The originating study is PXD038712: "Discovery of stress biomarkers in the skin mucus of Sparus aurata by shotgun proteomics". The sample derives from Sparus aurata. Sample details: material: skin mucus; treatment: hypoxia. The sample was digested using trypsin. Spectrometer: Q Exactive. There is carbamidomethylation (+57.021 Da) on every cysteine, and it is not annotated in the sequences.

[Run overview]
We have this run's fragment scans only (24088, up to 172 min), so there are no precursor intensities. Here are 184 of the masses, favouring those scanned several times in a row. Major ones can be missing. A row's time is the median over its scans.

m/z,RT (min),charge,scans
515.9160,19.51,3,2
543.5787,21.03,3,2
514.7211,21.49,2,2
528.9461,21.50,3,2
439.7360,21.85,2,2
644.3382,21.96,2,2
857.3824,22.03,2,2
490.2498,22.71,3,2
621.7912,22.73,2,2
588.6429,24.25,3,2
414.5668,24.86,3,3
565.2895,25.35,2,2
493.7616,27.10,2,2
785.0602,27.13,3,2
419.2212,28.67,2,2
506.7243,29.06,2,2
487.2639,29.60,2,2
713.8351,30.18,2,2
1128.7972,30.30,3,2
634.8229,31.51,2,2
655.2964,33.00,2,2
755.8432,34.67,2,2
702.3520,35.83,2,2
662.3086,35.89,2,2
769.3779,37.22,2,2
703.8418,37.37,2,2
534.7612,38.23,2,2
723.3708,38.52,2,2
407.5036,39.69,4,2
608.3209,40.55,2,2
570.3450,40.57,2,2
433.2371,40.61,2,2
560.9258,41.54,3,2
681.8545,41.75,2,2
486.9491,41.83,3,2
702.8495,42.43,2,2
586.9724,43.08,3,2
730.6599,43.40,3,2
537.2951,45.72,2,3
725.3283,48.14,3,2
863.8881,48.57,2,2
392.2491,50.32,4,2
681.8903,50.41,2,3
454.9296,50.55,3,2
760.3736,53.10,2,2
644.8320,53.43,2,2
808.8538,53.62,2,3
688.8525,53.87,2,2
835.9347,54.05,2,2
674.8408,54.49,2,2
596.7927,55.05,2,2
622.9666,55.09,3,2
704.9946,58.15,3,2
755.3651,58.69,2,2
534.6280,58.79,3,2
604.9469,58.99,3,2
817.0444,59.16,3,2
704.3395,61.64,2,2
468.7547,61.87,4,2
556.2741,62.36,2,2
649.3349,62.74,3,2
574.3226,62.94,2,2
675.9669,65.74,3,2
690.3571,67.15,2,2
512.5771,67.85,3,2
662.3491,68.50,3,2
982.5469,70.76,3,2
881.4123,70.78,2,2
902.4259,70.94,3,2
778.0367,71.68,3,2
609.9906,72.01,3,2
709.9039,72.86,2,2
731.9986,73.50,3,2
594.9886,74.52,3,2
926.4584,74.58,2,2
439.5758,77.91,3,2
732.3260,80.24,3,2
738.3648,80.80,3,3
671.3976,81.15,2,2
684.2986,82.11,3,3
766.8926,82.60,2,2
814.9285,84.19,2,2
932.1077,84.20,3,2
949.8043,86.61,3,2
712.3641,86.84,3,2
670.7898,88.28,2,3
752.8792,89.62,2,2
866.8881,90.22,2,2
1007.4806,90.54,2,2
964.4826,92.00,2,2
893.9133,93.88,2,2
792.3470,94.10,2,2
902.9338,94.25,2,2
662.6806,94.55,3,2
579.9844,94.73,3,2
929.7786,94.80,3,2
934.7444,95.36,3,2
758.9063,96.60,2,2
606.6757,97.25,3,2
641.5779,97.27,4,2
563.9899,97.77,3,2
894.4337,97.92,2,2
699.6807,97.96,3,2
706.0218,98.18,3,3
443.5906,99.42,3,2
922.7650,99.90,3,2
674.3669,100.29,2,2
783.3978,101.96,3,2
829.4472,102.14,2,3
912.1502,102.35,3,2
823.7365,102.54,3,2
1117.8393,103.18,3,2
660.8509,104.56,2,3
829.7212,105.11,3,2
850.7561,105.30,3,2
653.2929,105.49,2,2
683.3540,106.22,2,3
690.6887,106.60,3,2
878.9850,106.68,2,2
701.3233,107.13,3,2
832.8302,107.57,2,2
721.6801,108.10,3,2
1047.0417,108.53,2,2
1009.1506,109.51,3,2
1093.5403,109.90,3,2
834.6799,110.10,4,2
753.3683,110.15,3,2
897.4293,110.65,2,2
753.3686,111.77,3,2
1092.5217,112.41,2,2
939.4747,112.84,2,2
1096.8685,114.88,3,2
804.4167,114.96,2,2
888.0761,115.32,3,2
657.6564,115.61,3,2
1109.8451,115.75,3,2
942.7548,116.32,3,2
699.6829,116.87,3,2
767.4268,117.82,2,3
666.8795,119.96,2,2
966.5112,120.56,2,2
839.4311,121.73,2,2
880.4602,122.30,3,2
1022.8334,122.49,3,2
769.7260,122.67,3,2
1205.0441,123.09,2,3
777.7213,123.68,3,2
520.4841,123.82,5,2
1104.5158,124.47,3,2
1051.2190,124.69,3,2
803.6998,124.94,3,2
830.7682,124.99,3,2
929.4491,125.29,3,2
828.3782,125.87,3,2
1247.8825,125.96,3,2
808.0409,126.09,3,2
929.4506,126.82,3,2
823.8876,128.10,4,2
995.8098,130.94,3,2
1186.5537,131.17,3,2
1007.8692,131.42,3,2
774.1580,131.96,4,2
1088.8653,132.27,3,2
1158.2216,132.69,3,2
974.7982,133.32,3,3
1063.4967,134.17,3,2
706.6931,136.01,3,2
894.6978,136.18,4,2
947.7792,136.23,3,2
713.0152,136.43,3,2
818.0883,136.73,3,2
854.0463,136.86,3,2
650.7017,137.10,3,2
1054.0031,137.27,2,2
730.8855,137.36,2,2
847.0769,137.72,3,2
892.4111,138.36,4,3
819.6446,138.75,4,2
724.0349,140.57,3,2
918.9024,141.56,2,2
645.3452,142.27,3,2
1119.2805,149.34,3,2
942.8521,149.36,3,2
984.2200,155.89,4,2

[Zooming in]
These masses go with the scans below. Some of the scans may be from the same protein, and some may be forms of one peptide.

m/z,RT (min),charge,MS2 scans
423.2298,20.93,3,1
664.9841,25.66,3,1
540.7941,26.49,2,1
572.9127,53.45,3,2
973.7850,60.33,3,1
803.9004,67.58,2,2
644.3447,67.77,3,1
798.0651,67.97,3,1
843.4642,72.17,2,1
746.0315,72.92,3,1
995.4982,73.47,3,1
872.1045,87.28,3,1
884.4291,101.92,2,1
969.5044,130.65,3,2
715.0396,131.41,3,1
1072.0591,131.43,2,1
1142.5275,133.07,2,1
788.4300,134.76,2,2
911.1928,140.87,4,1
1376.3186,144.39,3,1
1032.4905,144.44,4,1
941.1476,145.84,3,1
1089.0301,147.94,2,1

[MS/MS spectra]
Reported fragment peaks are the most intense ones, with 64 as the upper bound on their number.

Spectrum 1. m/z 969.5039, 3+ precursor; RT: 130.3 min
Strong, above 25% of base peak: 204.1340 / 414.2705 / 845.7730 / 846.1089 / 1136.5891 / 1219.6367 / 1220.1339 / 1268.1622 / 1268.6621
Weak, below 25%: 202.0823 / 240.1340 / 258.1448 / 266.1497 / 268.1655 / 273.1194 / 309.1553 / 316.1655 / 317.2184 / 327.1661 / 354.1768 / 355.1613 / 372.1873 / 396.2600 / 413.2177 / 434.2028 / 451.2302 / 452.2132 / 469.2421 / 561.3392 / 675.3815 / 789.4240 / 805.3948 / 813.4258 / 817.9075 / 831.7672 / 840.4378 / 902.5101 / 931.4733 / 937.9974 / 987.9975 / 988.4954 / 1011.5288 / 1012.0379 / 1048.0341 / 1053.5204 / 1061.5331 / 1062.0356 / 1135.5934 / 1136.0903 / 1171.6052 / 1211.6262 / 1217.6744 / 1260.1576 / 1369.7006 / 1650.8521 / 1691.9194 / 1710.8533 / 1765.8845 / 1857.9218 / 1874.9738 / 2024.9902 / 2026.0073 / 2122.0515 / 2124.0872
Peak identities:
- int SN, 202.08
- y2+, 204.13
- b3-H2O+, 240.13
- b3+, 258.14
- int PPA, 266.15
- int PLG, 268.17
- int ASN, 273.12
- int NPP, 309.16
- int PAF, 316.17
- y3+, 317.22
- b4-H2O+, 354.18
- b4-NH3+, 355.16
- b4+, 372.19
- y4-H2O+, 396.26
- int PPAF, 413.22
- y4+, 414.27
- int TFGQ, 434.20
- b5-H2O+, 451.23
- b5-NH3+, 452.21
- b5+, 469.24
- y5+, 561.34
- y6+, 675.38
- y7+, 789.42
- y8+, 902.51
- y17++, 938.00
- y18++, 1011.53
- y18++ isotope, 1012.04
- y20++, 1135.59
- y20++ isotope, 1136.09
- y20++ 2nd isotope, 1136.59
- y11+, 1217.67
- y22++, 1219.64
- y22++ isotope, 1220.13
- y23++, 1268.16
- y23++ isotope, 1268.66
- b18+, 1857.92
- y17+, 1874.97
Best match: VASNPPAFTFGQTNRTPAFLNNFPLGK 99%

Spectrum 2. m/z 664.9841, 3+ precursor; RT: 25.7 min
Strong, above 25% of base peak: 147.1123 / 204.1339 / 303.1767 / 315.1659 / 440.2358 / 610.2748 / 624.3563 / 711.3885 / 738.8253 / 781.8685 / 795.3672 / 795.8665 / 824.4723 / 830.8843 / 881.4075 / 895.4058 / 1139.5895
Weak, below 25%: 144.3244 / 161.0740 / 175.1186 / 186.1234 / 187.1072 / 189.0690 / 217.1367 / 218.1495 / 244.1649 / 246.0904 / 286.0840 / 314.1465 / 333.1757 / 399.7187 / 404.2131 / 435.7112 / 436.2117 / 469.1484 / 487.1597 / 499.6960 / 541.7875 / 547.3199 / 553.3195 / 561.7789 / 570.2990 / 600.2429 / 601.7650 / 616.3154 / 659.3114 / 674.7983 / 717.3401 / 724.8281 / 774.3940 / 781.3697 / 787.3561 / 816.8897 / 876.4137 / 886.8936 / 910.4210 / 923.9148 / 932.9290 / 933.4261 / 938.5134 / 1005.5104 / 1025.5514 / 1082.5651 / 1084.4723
Peak identities:
- y1+, 147.11
- y2-H2O+, 186.12
- y2-NH3+, 187.11
- y2+, 204.13
- y3-H2O+, 315.17
- y3+, 333.18
- y4+, 404.21
- b7++, 435.71
- y8-H2O++, 436.21
- b10-NH3++, 601.77
- b10++, 610.27
- prec-NH3+++, 659.31
- b11++, 674.80
- b12++, 738.83
- y7+, 774.39
- b13++, 795.37
- b13++ isotope, 795.87
- b14++, 830.88
- b15-NH3++, 886.89
- b15++, 895.41
- b16++, 923.91
Best match: AQENRRDFSDEQLAEGK 98%
Likely interfering peptide: GMGGSNLSAIHQR, charge 2, m/z 664.33; its peaks: y1+ 175.12, b2+ 189.07, b3+ 246.09, y2+ 303.18, y3+ 440.24, y4+ 553.32, y5+ 624.36, y6+ 711.39, y7+ 824.47, y8+ 938.51, y9+ 1025.55, y10+ 1082.57, y11+ 1139.59

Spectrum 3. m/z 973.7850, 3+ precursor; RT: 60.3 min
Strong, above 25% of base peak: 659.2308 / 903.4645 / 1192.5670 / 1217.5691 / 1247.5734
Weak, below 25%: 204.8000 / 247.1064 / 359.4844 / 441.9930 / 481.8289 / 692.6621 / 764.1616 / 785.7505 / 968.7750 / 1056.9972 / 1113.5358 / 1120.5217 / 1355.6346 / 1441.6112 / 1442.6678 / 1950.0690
Peak identities:
- y8+, 903.46
- y20++, 1057.00
- y21++, 1113.54
- y10+, 1120.52
- y23++, 1192.57
- y11+, 1217.57
Best match: QYEDGTISSNAVNVSHPGCPPQSGYVR 60%

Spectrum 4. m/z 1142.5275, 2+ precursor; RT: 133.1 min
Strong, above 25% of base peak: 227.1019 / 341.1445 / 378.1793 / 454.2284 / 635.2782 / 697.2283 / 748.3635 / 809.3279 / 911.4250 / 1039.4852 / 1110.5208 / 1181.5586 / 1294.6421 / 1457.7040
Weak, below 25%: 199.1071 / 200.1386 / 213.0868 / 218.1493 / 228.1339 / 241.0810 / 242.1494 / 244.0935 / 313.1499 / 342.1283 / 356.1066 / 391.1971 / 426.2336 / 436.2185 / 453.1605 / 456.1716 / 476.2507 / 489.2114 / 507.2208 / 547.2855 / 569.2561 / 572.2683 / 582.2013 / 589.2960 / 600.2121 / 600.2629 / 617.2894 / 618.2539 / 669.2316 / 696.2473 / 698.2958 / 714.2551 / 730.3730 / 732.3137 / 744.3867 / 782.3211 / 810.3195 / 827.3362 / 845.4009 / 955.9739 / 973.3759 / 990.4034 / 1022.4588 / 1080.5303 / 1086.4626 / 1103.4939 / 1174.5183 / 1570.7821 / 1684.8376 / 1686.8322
Peak identities:
- int PE-CO, 199.11
- y2-H2O+, 200.14
- int DP, 213.09
- y2+, 218.15
- int PE, 227.10
- int NL, 228.13
- b2-H2O+, 241.08
- int LQ, 242.15
- int EN, 244.09
- int PEN, 341.14
- int EDP, 342.13
- b3-H2O+, 356.11
- y3+, 378.18
- int NLY, 391.20
- b4-H2O+, 453.16
- int PENL, 454.23
- int DPEN, 456.17
- int AQYL, 476.25
- y4-H2O+, 489.21
- y4+, 507.22
- b5-H2O+, 582.20
- b5+, 600.21
- int PENLY, 617.29
- y5-NH3+, 618.25
- y5+, 635.28
- b6-H2O+, 696.25
- b6-NH3+, 697.23
- b6+, 714.26
- int PENLYL, 730.37
- y6+, 748.36
- b7-H2O+, 809.33
- b7-NH3+, 810.32
- b7+, 827.34
- y7+, 911.43
- y16++, 955.97
- b8-NH3+, 973.38
- b8+, 990.40
- y8-NH3+, 1022.46
- y8+, 1039.49
- b9-NH3+, 1086.46
- b9+, 1103.49
- y9+, 1110.52
- b10+, 1174.52
- y10+, 1181.56
- y11+, 1294.64
- y12+, 1457.70
- y13+, 1570.78
- y14+, 1684.84
Best match: EEDPENLYLAAQYLQECAK 99%

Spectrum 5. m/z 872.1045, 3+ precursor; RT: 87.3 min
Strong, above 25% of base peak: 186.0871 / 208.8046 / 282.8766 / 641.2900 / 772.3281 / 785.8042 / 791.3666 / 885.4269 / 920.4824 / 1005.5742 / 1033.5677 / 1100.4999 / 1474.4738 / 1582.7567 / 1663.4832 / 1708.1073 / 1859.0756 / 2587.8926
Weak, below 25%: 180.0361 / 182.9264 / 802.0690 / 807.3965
Peak identities:
- int GQ, 186.09
- y5+, 641.29
- y6+, 772.33
- y14++, 791.37
- y7+, 885.43
- b8+, 920.48
- a9+, 1005.57
- b9+, 1033.57
- y9+, 1100.50
Best match: LLRYESSALPAGQQTNLMEYSSR 90%

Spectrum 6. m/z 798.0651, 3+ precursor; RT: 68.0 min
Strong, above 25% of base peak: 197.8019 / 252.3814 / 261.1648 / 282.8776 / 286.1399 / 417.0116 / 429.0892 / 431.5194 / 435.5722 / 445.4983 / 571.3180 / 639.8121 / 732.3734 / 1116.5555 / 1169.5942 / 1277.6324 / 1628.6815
Peak identities:
- y5+, 571.32
- b7+, 732.37
- b10+, 1116.56
Best match: RGYVQAGPWTPEAAAEHPEAVR 60%

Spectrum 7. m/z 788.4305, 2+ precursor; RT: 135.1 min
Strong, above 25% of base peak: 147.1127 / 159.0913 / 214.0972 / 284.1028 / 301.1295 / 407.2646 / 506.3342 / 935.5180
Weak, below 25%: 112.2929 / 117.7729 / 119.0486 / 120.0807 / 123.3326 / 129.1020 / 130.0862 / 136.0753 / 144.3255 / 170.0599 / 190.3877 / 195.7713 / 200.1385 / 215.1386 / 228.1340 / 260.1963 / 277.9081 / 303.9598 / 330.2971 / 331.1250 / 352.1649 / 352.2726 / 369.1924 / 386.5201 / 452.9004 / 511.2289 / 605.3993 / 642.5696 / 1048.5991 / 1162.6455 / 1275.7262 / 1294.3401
Peak identities:
- immonium F, 120.08
- y1-H2O+, 129.10
- y1-NH3+, 130.09
- y1+, 147.11
- immonium W, 159.09
- int NL-CO, 200.14
- int LT, 215.14
- int NL, 228.13
- y2+, 260.20
- b2-NH3+, 284.10
- b2+, 301.13
- int TND, 331.13
- y3+, 407.26
- y4+, 506.33
- b4-NH3+, 511.23
- y5+, 605.40
- y8+, 935.52
- y9+, 1048.60
- y10+, 1162.65
- y11+, 1275.73
Best match: WNLNLTNDVVFIK 99%

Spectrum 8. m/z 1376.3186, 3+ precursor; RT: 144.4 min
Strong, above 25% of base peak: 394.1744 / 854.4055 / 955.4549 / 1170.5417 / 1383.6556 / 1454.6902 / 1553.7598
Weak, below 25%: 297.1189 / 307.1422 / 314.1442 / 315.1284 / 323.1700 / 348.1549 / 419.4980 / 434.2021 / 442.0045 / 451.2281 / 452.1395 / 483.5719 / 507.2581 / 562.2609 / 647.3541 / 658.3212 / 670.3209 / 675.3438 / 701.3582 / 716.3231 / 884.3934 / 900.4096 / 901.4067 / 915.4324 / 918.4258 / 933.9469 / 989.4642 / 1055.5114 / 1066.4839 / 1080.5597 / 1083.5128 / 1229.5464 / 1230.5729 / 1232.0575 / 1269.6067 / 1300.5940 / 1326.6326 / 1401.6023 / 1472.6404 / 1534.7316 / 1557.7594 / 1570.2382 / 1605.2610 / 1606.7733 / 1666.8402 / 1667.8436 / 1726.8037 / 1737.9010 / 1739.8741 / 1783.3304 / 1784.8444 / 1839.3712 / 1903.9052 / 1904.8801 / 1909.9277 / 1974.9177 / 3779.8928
Peak identities:
- int NEA-H2O, 297.12
- y2+, 307.14
- int GQQ, 314.14
- int NEA, 315.13
- int PSY, 348.15
- y3+, 394.17
- b4+, 434.20
- y4+, 507.26
- b5+, 562.26
- a6+, 647.35
- b6-NH3+, 658.32
- y5+, 670.32
- b6+, 675.34
- y7+, 854.41
- b8-NH3+, 901.41
- b8+, 918.43
- y8+, 955.45
- b9+, 989.46
- y9-NH3+, 1066.48
- y9+, 1083.51
- y10+, 1170.54
- y11+, 1269.61
- y12+, 1326.63
- y13+, 1383.66
- y14+, 1454.69
- y15+, 1553.76
- y31++, 1605.26
- y16+, 1666.84
- y16+ isotope, 1667.84
- y33++, 1726.80
- y34++, 1783.33
- b17+, 1903.91
- y19+, 1909.93
- b18+, 1974.92
Best match: FTGQQINEAACDLAREVANEGDALVAGGVSQTPSYLSCK 99%

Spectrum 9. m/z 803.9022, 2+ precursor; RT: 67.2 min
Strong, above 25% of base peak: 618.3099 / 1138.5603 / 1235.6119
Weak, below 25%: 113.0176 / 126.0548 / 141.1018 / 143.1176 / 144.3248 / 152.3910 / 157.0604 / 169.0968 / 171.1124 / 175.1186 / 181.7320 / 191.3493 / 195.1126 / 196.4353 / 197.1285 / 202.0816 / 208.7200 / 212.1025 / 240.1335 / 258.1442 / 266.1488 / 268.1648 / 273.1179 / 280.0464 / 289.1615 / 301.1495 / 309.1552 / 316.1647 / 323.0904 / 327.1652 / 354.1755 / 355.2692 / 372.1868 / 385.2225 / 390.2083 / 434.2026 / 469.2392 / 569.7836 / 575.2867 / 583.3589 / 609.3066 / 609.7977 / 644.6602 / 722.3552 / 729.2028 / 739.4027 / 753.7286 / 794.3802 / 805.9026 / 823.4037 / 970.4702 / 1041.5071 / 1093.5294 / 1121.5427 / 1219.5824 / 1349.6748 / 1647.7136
Relative to scan 1, this peptide measures about 1299.70 Da lighter. Recurring here: scan 1's b3+, b4+ and b5+. Moved by the same mass, divided by the ion's charge: that scan's y17+ to 575.29 (y5+ here), y22++ to 569.78 (y10++ here), y23++ to 618.31 (y11++ here).
Peak identities:
- int PA-CO, 141.10
- a2+, 143.12
- int PA, 169.10
- b2+, 171.11
- y1+, 175.12
- int PP, 195.11
- int SN, 202.08
- int NP, 212.10
- b3-H2O+, 240.13
- b3+, 258.14
- int PPA, 266.15
- int ASN, 273.12
- y2+, 289.16
- int NPP, 309.16
- int PAF, 316.16
- b4-H2O+, 354.18
- b4+, 372.19
- y3+, 390.21
- int TFGQ, 434.20
- b5+, 469.24
- y10++, 569.78
- y5+, 575.29
- y11-H2O++, 609.31
- y11-NH3++, 609.80
- y11++, 618.31
- y6+, 722.36
- y7+, 823.40
- y8+, 970.47
- y9+, 1041.51
- y10-NH3+, 1121.54
- y10+, 1138.56
- y11+, 1235.61
Best match: VASNPPAFTFGQTNR 99%

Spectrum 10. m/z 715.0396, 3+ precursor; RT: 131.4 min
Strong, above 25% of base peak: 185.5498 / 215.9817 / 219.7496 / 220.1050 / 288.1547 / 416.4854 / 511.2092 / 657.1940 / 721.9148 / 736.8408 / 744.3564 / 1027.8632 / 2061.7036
Peak identities:
- y3+, 288.15
- b7+, 744.36
Best match: TTNRDGVLVDEFGLPQIPAT 60%

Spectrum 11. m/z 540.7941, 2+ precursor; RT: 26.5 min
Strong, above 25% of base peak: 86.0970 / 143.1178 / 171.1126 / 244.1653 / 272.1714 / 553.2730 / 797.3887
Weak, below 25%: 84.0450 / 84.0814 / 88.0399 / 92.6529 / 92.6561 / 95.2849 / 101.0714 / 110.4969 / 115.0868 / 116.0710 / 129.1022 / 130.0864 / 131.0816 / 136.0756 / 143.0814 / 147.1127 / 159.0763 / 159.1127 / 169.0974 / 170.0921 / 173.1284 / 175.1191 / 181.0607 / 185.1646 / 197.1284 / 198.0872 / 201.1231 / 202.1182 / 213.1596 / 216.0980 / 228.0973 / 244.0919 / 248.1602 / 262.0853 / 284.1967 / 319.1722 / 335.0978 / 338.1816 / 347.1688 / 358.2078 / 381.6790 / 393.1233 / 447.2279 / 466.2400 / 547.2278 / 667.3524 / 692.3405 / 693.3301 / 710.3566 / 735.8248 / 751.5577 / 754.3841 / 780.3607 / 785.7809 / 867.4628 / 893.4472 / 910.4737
Peak identities: no assignments
Best match: unknown

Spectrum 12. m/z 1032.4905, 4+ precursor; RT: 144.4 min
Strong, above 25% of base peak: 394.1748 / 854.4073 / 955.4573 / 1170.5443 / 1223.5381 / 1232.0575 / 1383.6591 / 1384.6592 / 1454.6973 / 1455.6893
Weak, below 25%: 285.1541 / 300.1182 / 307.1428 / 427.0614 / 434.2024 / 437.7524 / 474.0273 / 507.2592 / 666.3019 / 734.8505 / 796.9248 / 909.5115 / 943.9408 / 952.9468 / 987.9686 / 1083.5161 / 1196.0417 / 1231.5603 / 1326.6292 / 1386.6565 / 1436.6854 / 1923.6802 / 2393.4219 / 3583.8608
Same neutral mass as scan 8, at another charge and at about the same time. Recurring here: scan 8's y4+, y7+, y8+, y9+, y10+, y12+, y13+ and y14+.
Peak identities:
- int VAN, 285.15
- y2+, 307.14
- y3+, 394.17
- b4+, 434.20
- y4+, 507.26
- y7+, 854.41
- b17-NH3++, 943.94
- y8+, 955.46
- b18++, 987.97
- y9+, 1083.52
- y10+, 1170.54
- y12+, 1326.63
- y13+, 1383.66
- y13+ isotope, 1384.66
- y14-H2O+, 1436.69
- y14+, 1454.70
- y14+ isotope, 1455.69
Best match: FTGQQINEAACDLAREVANEGDALVAGGVSQTPSYLSCK 90%

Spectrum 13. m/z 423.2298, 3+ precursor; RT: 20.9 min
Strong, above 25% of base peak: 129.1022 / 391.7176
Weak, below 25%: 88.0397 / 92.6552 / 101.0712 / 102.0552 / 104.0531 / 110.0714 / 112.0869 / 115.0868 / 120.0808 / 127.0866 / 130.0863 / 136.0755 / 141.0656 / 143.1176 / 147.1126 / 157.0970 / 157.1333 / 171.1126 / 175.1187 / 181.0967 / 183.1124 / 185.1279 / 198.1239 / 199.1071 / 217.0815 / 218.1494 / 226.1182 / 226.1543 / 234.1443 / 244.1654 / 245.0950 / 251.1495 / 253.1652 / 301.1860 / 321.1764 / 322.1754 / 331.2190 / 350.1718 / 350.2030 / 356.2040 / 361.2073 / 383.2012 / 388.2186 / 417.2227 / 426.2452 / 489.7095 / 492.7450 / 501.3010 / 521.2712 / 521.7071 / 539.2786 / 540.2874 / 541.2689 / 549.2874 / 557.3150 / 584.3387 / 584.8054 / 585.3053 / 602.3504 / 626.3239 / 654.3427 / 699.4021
Peak identities:
- immonium D, 88.04
- immonium Q, 101.07
- immonium E, 102.06
- immonium R-NH3, 112.09
- a2+, 143.12
- b2+, 171.11
- y1+, 175.12
- y2+, 331.22
- y6-NH3++, 383.20
- y6++, 391.72
- prec-H2O+++, 417.22
- y8++, 492.75
- y4-NH3+, 540.29
- y9++, 549.29
- y4+, 557.32
- y10++, 584.81
- y10++ isotope, 585.31
Best match: VALSDPQPERR 99%

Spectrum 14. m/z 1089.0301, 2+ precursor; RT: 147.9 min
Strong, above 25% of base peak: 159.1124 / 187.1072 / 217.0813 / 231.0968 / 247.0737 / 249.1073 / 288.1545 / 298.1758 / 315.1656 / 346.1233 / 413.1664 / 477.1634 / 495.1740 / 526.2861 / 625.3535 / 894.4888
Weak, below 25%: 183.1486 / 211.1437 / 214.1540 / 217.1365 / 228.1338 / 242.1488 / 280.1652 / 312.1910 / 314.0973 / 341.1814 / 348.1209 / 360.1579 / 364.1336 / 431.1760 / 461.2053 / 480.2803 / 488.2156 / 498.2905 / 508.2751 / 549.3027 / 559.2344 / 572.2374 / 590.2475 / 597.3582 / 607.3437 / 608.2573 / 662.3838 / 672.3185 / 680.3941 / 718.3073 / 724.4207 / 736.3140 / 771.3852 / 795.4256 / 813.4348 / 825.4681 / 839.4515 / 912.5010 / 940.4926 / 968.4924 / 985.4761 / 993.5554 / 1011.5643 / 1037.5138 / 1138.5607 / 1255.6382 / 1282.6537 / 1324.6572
Peak identities:
- a2+, 159.11
- int PL-CO, 183.15
- b2+, 187.11
- int PL, 211.14
- int QI-CO, 214.15
- int ES, 217.08
- int VQ, 228.13
- y2-H2O+, 231.10
- int QI, 242.15
- int MD, 247.07
- y2+, 249.11
- int VTP-H2O, 280.17
- b3+, 288.15
- int VTP, 298.18
- int TPL, 312.19
- int SVQ, 315.17
- y3-H2O+, 346.12
- int MDT, 348.12
- int IMD, 360.16
- y3+, 364.13
- int VDES, 431.18
- int IMDT, 461.21
- y4-H2O+, 477.16
- b5-H2O+, 480.28
- int QIMD, 488.22
- y4+, 495.17
- b5+, 498.29
- int PLSLD, 526.29
- y5-H2O+, 590.25
- y5+, 608.26
- int PLSLDV, 625.35
- b7-H2O+, 680.39
- y6-H2O+, 718.31
- y6+, 736.31
- b8-H2O+, 795.43
- b8+, 813.43
- b9-H2O+, 894.49
- b9+, 912.50
- b10-H2O+, 993.56
- b10+, 1011.56
- b12+, 1255.64
- b13-H2O+, 1324.66
Best match: SVTPLSLDVVDESVQIMDTE 99%

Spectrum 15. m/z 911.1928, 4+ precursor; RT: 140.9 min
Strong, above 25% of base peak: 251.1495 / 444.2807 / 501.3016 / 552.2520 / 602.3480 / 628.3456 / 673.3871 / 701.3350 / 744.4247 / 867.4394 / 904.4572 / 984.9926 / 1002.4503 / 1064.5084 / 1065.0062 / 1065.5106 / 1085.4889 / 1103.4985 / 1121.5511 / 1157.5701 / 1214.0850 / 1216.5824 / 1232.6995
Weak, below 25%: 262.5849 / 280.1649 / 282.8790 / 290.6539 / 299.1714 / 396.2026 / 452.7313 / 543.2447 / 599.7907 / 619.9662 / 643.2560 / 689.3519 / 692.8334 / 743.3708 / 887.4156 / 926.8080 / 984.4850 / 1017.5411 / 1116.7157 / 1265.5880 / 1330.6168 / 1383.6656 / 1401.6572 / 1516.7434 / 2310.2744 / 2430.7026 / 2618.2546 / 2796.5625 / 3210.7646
Peak identities:
- b2+, 251.15
- int INA, 299.17
- b3-H2O+, 396.20
- y4+, 444.28
- y9++, 452.73
- y5+, 501.30
- b10-H2O++, 543.24
- b10++, 552.25
- b11-H2O++, 599.79
- y6+, 602.35
- b5+, 628.35
- y7+, 673.39
- b13++, 701.34
- b6+, 743.37
- y8+, 744.42
- y15++, 867.44
- b8+, 887.42
- y9+, 904.46
- y17++, 984.49
- y17++ isotope, 984.99
- b9+, 1002.45
- y10+, 1017.54
- y18++, 1064.51
- y18++ isotope, 1065.01
- y18++ 2nd isotope, 1065.51
- b10-H2O+, 1085.49
- b10+, 1103.50
- b11+, 1216.58
- b12+, 1330.62
- b13-H2O+, 1383.67
- b13+, 1401.66
Best match: HLYTLDSGDTINALCFSPNRYWLCAATGPSIK 99%

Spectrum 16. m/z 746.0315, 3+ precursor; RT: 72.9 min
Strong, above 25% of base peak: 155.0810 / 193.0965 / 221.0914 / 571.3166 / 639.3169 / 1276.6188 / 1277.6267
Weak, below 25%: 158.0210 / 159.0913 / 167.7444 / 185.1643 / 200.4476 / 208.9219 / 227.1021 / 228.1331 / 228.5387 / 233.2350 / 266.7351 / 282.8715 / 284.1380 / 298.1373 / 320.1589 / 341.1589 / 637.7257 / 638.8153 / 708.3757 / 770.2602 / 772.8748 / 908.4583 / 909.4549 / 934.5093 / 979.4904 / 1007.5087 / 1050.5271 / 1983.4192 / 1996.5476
Peak identities:
- immonium W, 159.09
- a2+, 193.10
- b2+, 221.09
- int PEA, 298.14
- b3+, 320.16
- int GPW, 341.16
- y5+, 571.32
- y12++, 638.82
- y6+, 708.38
- y8+, 908.46
- y9+, 979.49
- y10+, 1050.53
- y12+, 1276.62
- y12+ isotope, 1277.63
Best match: GYVQAGPWTPEAAAEHPEAVR 90%

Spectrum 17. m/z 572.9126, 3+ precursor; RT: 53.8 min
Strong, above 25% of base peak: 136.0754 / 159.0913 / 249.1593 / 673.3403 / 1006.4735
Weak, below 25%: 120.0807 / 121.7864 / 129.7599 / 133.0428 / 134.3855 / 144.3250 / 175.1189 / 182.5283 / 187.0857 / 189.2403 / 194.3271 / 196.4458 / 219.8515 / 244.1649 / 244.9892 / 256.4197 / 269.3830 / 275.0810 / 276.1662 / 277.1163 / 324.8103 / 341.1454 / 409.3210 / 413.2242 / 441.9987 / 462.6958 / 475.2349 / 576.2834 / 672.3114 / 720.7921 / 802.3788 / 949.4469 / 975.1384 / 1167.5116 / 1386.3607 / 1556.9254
Peak identities:
- immonium F, 120.08
- immonium C(cam), 133.04
- immonium Y, 136.08
- y1+, 175.12
- a2+, 249.16
- int GGC, 275.08
- y2+, 276.17
- int FE, 277.12
- y3+, 413.22
- y4+, 576.28
- y5+, 673.34
- y12++, 720.79
- y6+, 802.38
- y7+, 949.45
- y8+, 1006.47
Best match: YIGGCCGFEPYHTR 99%

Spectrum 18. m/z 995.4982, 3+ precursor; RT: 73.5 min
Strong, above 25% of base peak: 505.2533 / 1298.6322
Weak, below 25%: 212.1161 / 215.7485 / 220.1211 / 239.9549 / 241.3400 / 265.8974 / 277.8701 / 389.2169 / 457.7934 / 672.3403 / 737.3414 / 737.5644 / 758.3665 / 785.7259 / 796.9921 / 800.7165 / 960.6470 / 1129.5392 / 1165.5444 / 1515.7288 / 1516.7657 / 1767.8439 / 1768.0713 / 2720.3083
Peak identities:
- y4+, 505.25
- y12++, 672.34
- y14++, 758.37
- y21++, 1129.54
- y25++, 1298.63
- y14+, 1515.73
Best match: TTGKPVAASLCIGPDGDLNRVSPGDCAVR picked at isotope +1 60%

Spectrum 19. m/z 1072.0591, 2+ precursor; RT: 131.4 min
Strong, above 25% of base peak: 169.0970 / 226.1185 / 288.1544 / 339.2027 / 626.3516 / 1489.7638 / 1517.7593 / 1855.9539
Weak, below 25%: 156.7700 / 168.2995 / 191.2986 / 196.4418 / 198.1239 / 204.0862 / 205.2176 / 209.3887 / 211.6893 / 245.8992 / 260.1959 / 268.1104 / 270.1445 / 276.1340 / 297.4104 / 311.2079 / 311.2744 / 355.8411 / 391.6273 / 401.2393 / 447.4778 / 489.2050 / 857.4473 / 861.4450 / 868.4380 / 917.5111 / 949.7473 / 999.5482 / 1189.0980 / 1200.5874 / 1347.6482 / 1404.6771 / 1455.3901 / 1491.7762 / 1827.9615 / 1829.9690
Peak identities:
- y3-H2O+, 270.14
- y3+, 288.15
- int LPQ, 339.20
- y4+, 401.24
- y6+, 626.35
- b8+, 857.45
- b11+, 1200.59
- b12+, 1347.65
- b13+, 1404.68
- a14+, 1489.76
- b14+, 1517.76
- a17+, 1827.96
- b17+, 1855.95
Best match: TTNRDGVLVDEFGLPQIPAT 90%

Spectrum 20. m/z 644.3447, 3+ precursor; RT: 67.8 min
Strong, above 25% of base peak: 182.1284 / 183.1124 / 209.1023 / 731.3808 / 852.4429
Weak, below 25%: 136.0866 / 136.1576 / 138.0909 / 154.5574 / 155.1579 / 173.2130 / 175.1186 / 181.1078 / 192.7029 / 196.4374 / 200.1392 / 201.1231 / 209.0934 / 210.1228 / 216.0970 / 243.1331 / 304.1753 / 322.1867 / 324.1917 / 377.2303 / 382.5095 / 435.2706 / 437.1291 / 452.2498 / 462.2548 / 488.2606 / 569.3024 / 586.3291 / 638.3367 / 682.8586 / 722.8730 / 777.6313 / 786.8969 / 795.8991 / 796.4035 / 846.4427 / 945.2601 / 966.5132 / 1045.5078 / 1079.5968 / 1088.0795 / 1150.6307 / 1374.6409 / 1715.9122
Peak identities:
- y1+, 175.12
- int VT-H2O, 183.11
- a2+, 200.14
- int VT, 201.12
- b2-H2O+, 210.12
- int LE, 243.13
- int FR, 304.18
- b3-NH3+, 324.19
- b4-H2O+, 452.25
- int PSFR, 488.26
- y5-NH3+, 569.30
- y5+, 586.33
- prec-H2O+++, 638.34
- y11++, 682.86
- y12-NH3++, 722.87
- y12++, 731.38
- y13-H2O++, 786.90
- y13++, 795.90
- y13++ isotope, 796.40
- y7+, 846.44
- y14++, 852.44
Best match: QVLEPSFRQPYPNVTR 90%

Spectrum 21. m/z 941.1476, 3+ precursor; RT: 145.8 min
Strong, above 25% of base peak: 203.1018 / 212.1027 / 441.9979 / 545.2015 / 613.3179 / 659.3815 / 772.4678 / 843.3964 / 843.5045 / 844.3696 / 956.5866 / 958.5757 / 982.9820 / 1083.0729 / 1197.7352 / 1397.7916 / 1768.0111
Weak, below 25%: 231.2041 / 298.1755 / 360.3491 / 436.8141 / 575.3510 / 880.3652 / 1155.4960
Peak identities:
- b2+, 212.10
- b5+, 545.20
- y5+, 659.38
- y6+, 772.47
- y7+, 843.50
- y8+, 956.59
- y10+, 1197.74
Best match: PNMSDLGQSLYAM(+15.99)AEQLIALENRLK 90%

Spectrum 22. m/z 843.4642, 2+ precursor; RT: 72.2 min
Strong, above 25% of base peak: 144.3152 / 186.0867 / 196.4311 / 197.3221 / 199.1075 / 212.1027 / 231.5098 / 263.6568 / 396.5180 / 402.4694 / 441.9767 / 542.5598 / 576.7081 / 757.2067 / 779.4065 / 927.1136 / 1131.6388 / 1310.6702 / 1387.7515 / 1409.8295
Peak identities:
- b2+, 186.09
- y10+, 1131.64
- y13+, 1387.75
Best match: NAIANASSLAEVERLK 60%

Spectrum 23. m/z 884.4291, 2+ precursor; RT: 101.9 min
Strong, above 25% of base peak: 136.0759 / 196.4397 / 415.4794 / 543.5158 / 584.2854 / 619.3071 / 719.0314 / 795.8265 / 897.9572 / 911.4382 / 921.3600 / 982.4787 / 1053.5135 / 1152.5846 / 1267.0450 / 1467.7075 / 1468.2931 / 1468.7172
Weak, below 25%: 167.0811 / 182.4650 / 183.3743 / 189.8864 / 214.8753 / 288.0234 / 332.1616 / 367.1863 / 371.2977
Peak identities:
- y8+, 911.44
- y9+, 982.48
- y10+, 1053.51
- y11+, 1152.58
- y14+, 1467.71
- y14+ isotope, 1468.72
Best match: SVNPSMVAAFGACSLTR 90%

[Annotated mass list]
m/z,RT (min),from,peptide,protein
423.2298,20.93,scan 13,VALSDPQPERR,SRRT
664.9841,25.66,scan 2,AQENRRDFSDEQLAEGK,TAGLN
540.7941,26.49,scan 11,unassigned,-
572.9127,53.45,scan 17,YIGGCCGFEPYHTR,Betaine-homocysteine methyltransferase (A0A671VFF0)
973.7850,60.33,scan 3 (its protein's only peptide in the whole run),QYEDGTISSNAVNVSHPGCPPQSGYVR (uncertain),"STARD5, if the peptide is right (rests on one peptide)"
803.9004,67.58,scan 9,VASNPPAFTFGQTNR,EEF1G
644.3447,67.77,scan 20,QVLEPSFRQPYPNVTR,EEF1G
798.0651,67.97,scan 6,RGYVQAGPWTPEAAAEHPEAVR (uncertain),"Betaine-homocysteine methyltransferase (A0A671VFF0), if the peptide is right"
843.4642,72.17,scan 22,NAIANASSLAEVERLK (uncertain),"SNRPA1, if the peptide is right"
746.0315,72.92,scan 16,GYVQAGPWTPEAAAEHPEAVR,Betaine-homocysteine methyltransferase (A0A671VFF0)
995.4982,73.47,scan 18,TTGKPVAASLCIGPDGDLNRVSPGDCAVR picked at isotope +1 (uncertain),"Betaine-homocysteine methyltransferase (A0A671VFF0), if the peptide is right"
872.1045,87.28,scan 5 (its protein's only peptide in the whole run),LLRYESSALPAGQQTNLMEYSSR,TRAP1 (rests on one peptide)
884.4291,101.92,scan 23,SVNPSMVAAFGACSLTR,NAXD
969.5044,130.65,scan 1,VASNPPAFTFGQTNRTPAFLNNFPLGK,EEF1G
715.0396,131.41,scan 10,TTNRDGVLVDEFGLPQIPAT (uncertain),"CHMP5, if the peptide is right"
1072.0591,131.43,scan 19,TTNRDGVLVDEFGLPQIPAT,CHMP5
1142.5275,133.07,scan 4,EEDPENLYLAAQYLQECAK,Interferon-induced protein with tetratricopeptide repeats 1-like (A0A671URK2)
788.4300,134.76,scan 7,WNLNLTNDVVFIK,HD domain-containing protein (A0A671W541)
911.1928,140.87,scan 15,HLYTLDSGDTINALCFSPNRYWLCAATGPSIK,RACK1
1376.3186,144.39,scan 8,FTGQQINEAACDLAREVANEGDALVAGGVSQTPSYLSCK,Betaine-homocysteine methyltransferase (A0A671VFF0)
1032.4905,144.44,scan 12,FTGQQINEAACDLAREVANEGDALVAGGVSQTPSYLSCK,Betaine-homocysteine methyltransferase (A0A671VFF0)
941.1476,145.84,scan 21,PNMSDLGQSLYAM(+15.99)AEQLIALENRLK,Complement C1q-like protein 4 (A0A671VTN4)
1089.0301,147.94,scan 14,SVTPLSLDVVDESVQIMDTE,PSMB10

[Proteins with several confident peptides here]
- Scans 1, 9 and 20: 3 peptides of Eukaryotic translation elongation factor 1 gamma (EEF1G, A0A671VRJ6). These scans cover residues 31-57 and 174-189 of its 429 residues.
- Scans 8, 12, 16 and 17: 3 peptides of Betaine-homocysteine methyltransferase (LOC115592654, A0A671VFF0). These scans cover residues 74-94, 129-167 and 330-343 of its 440 residues. Scans 6 and 18 may belong here too.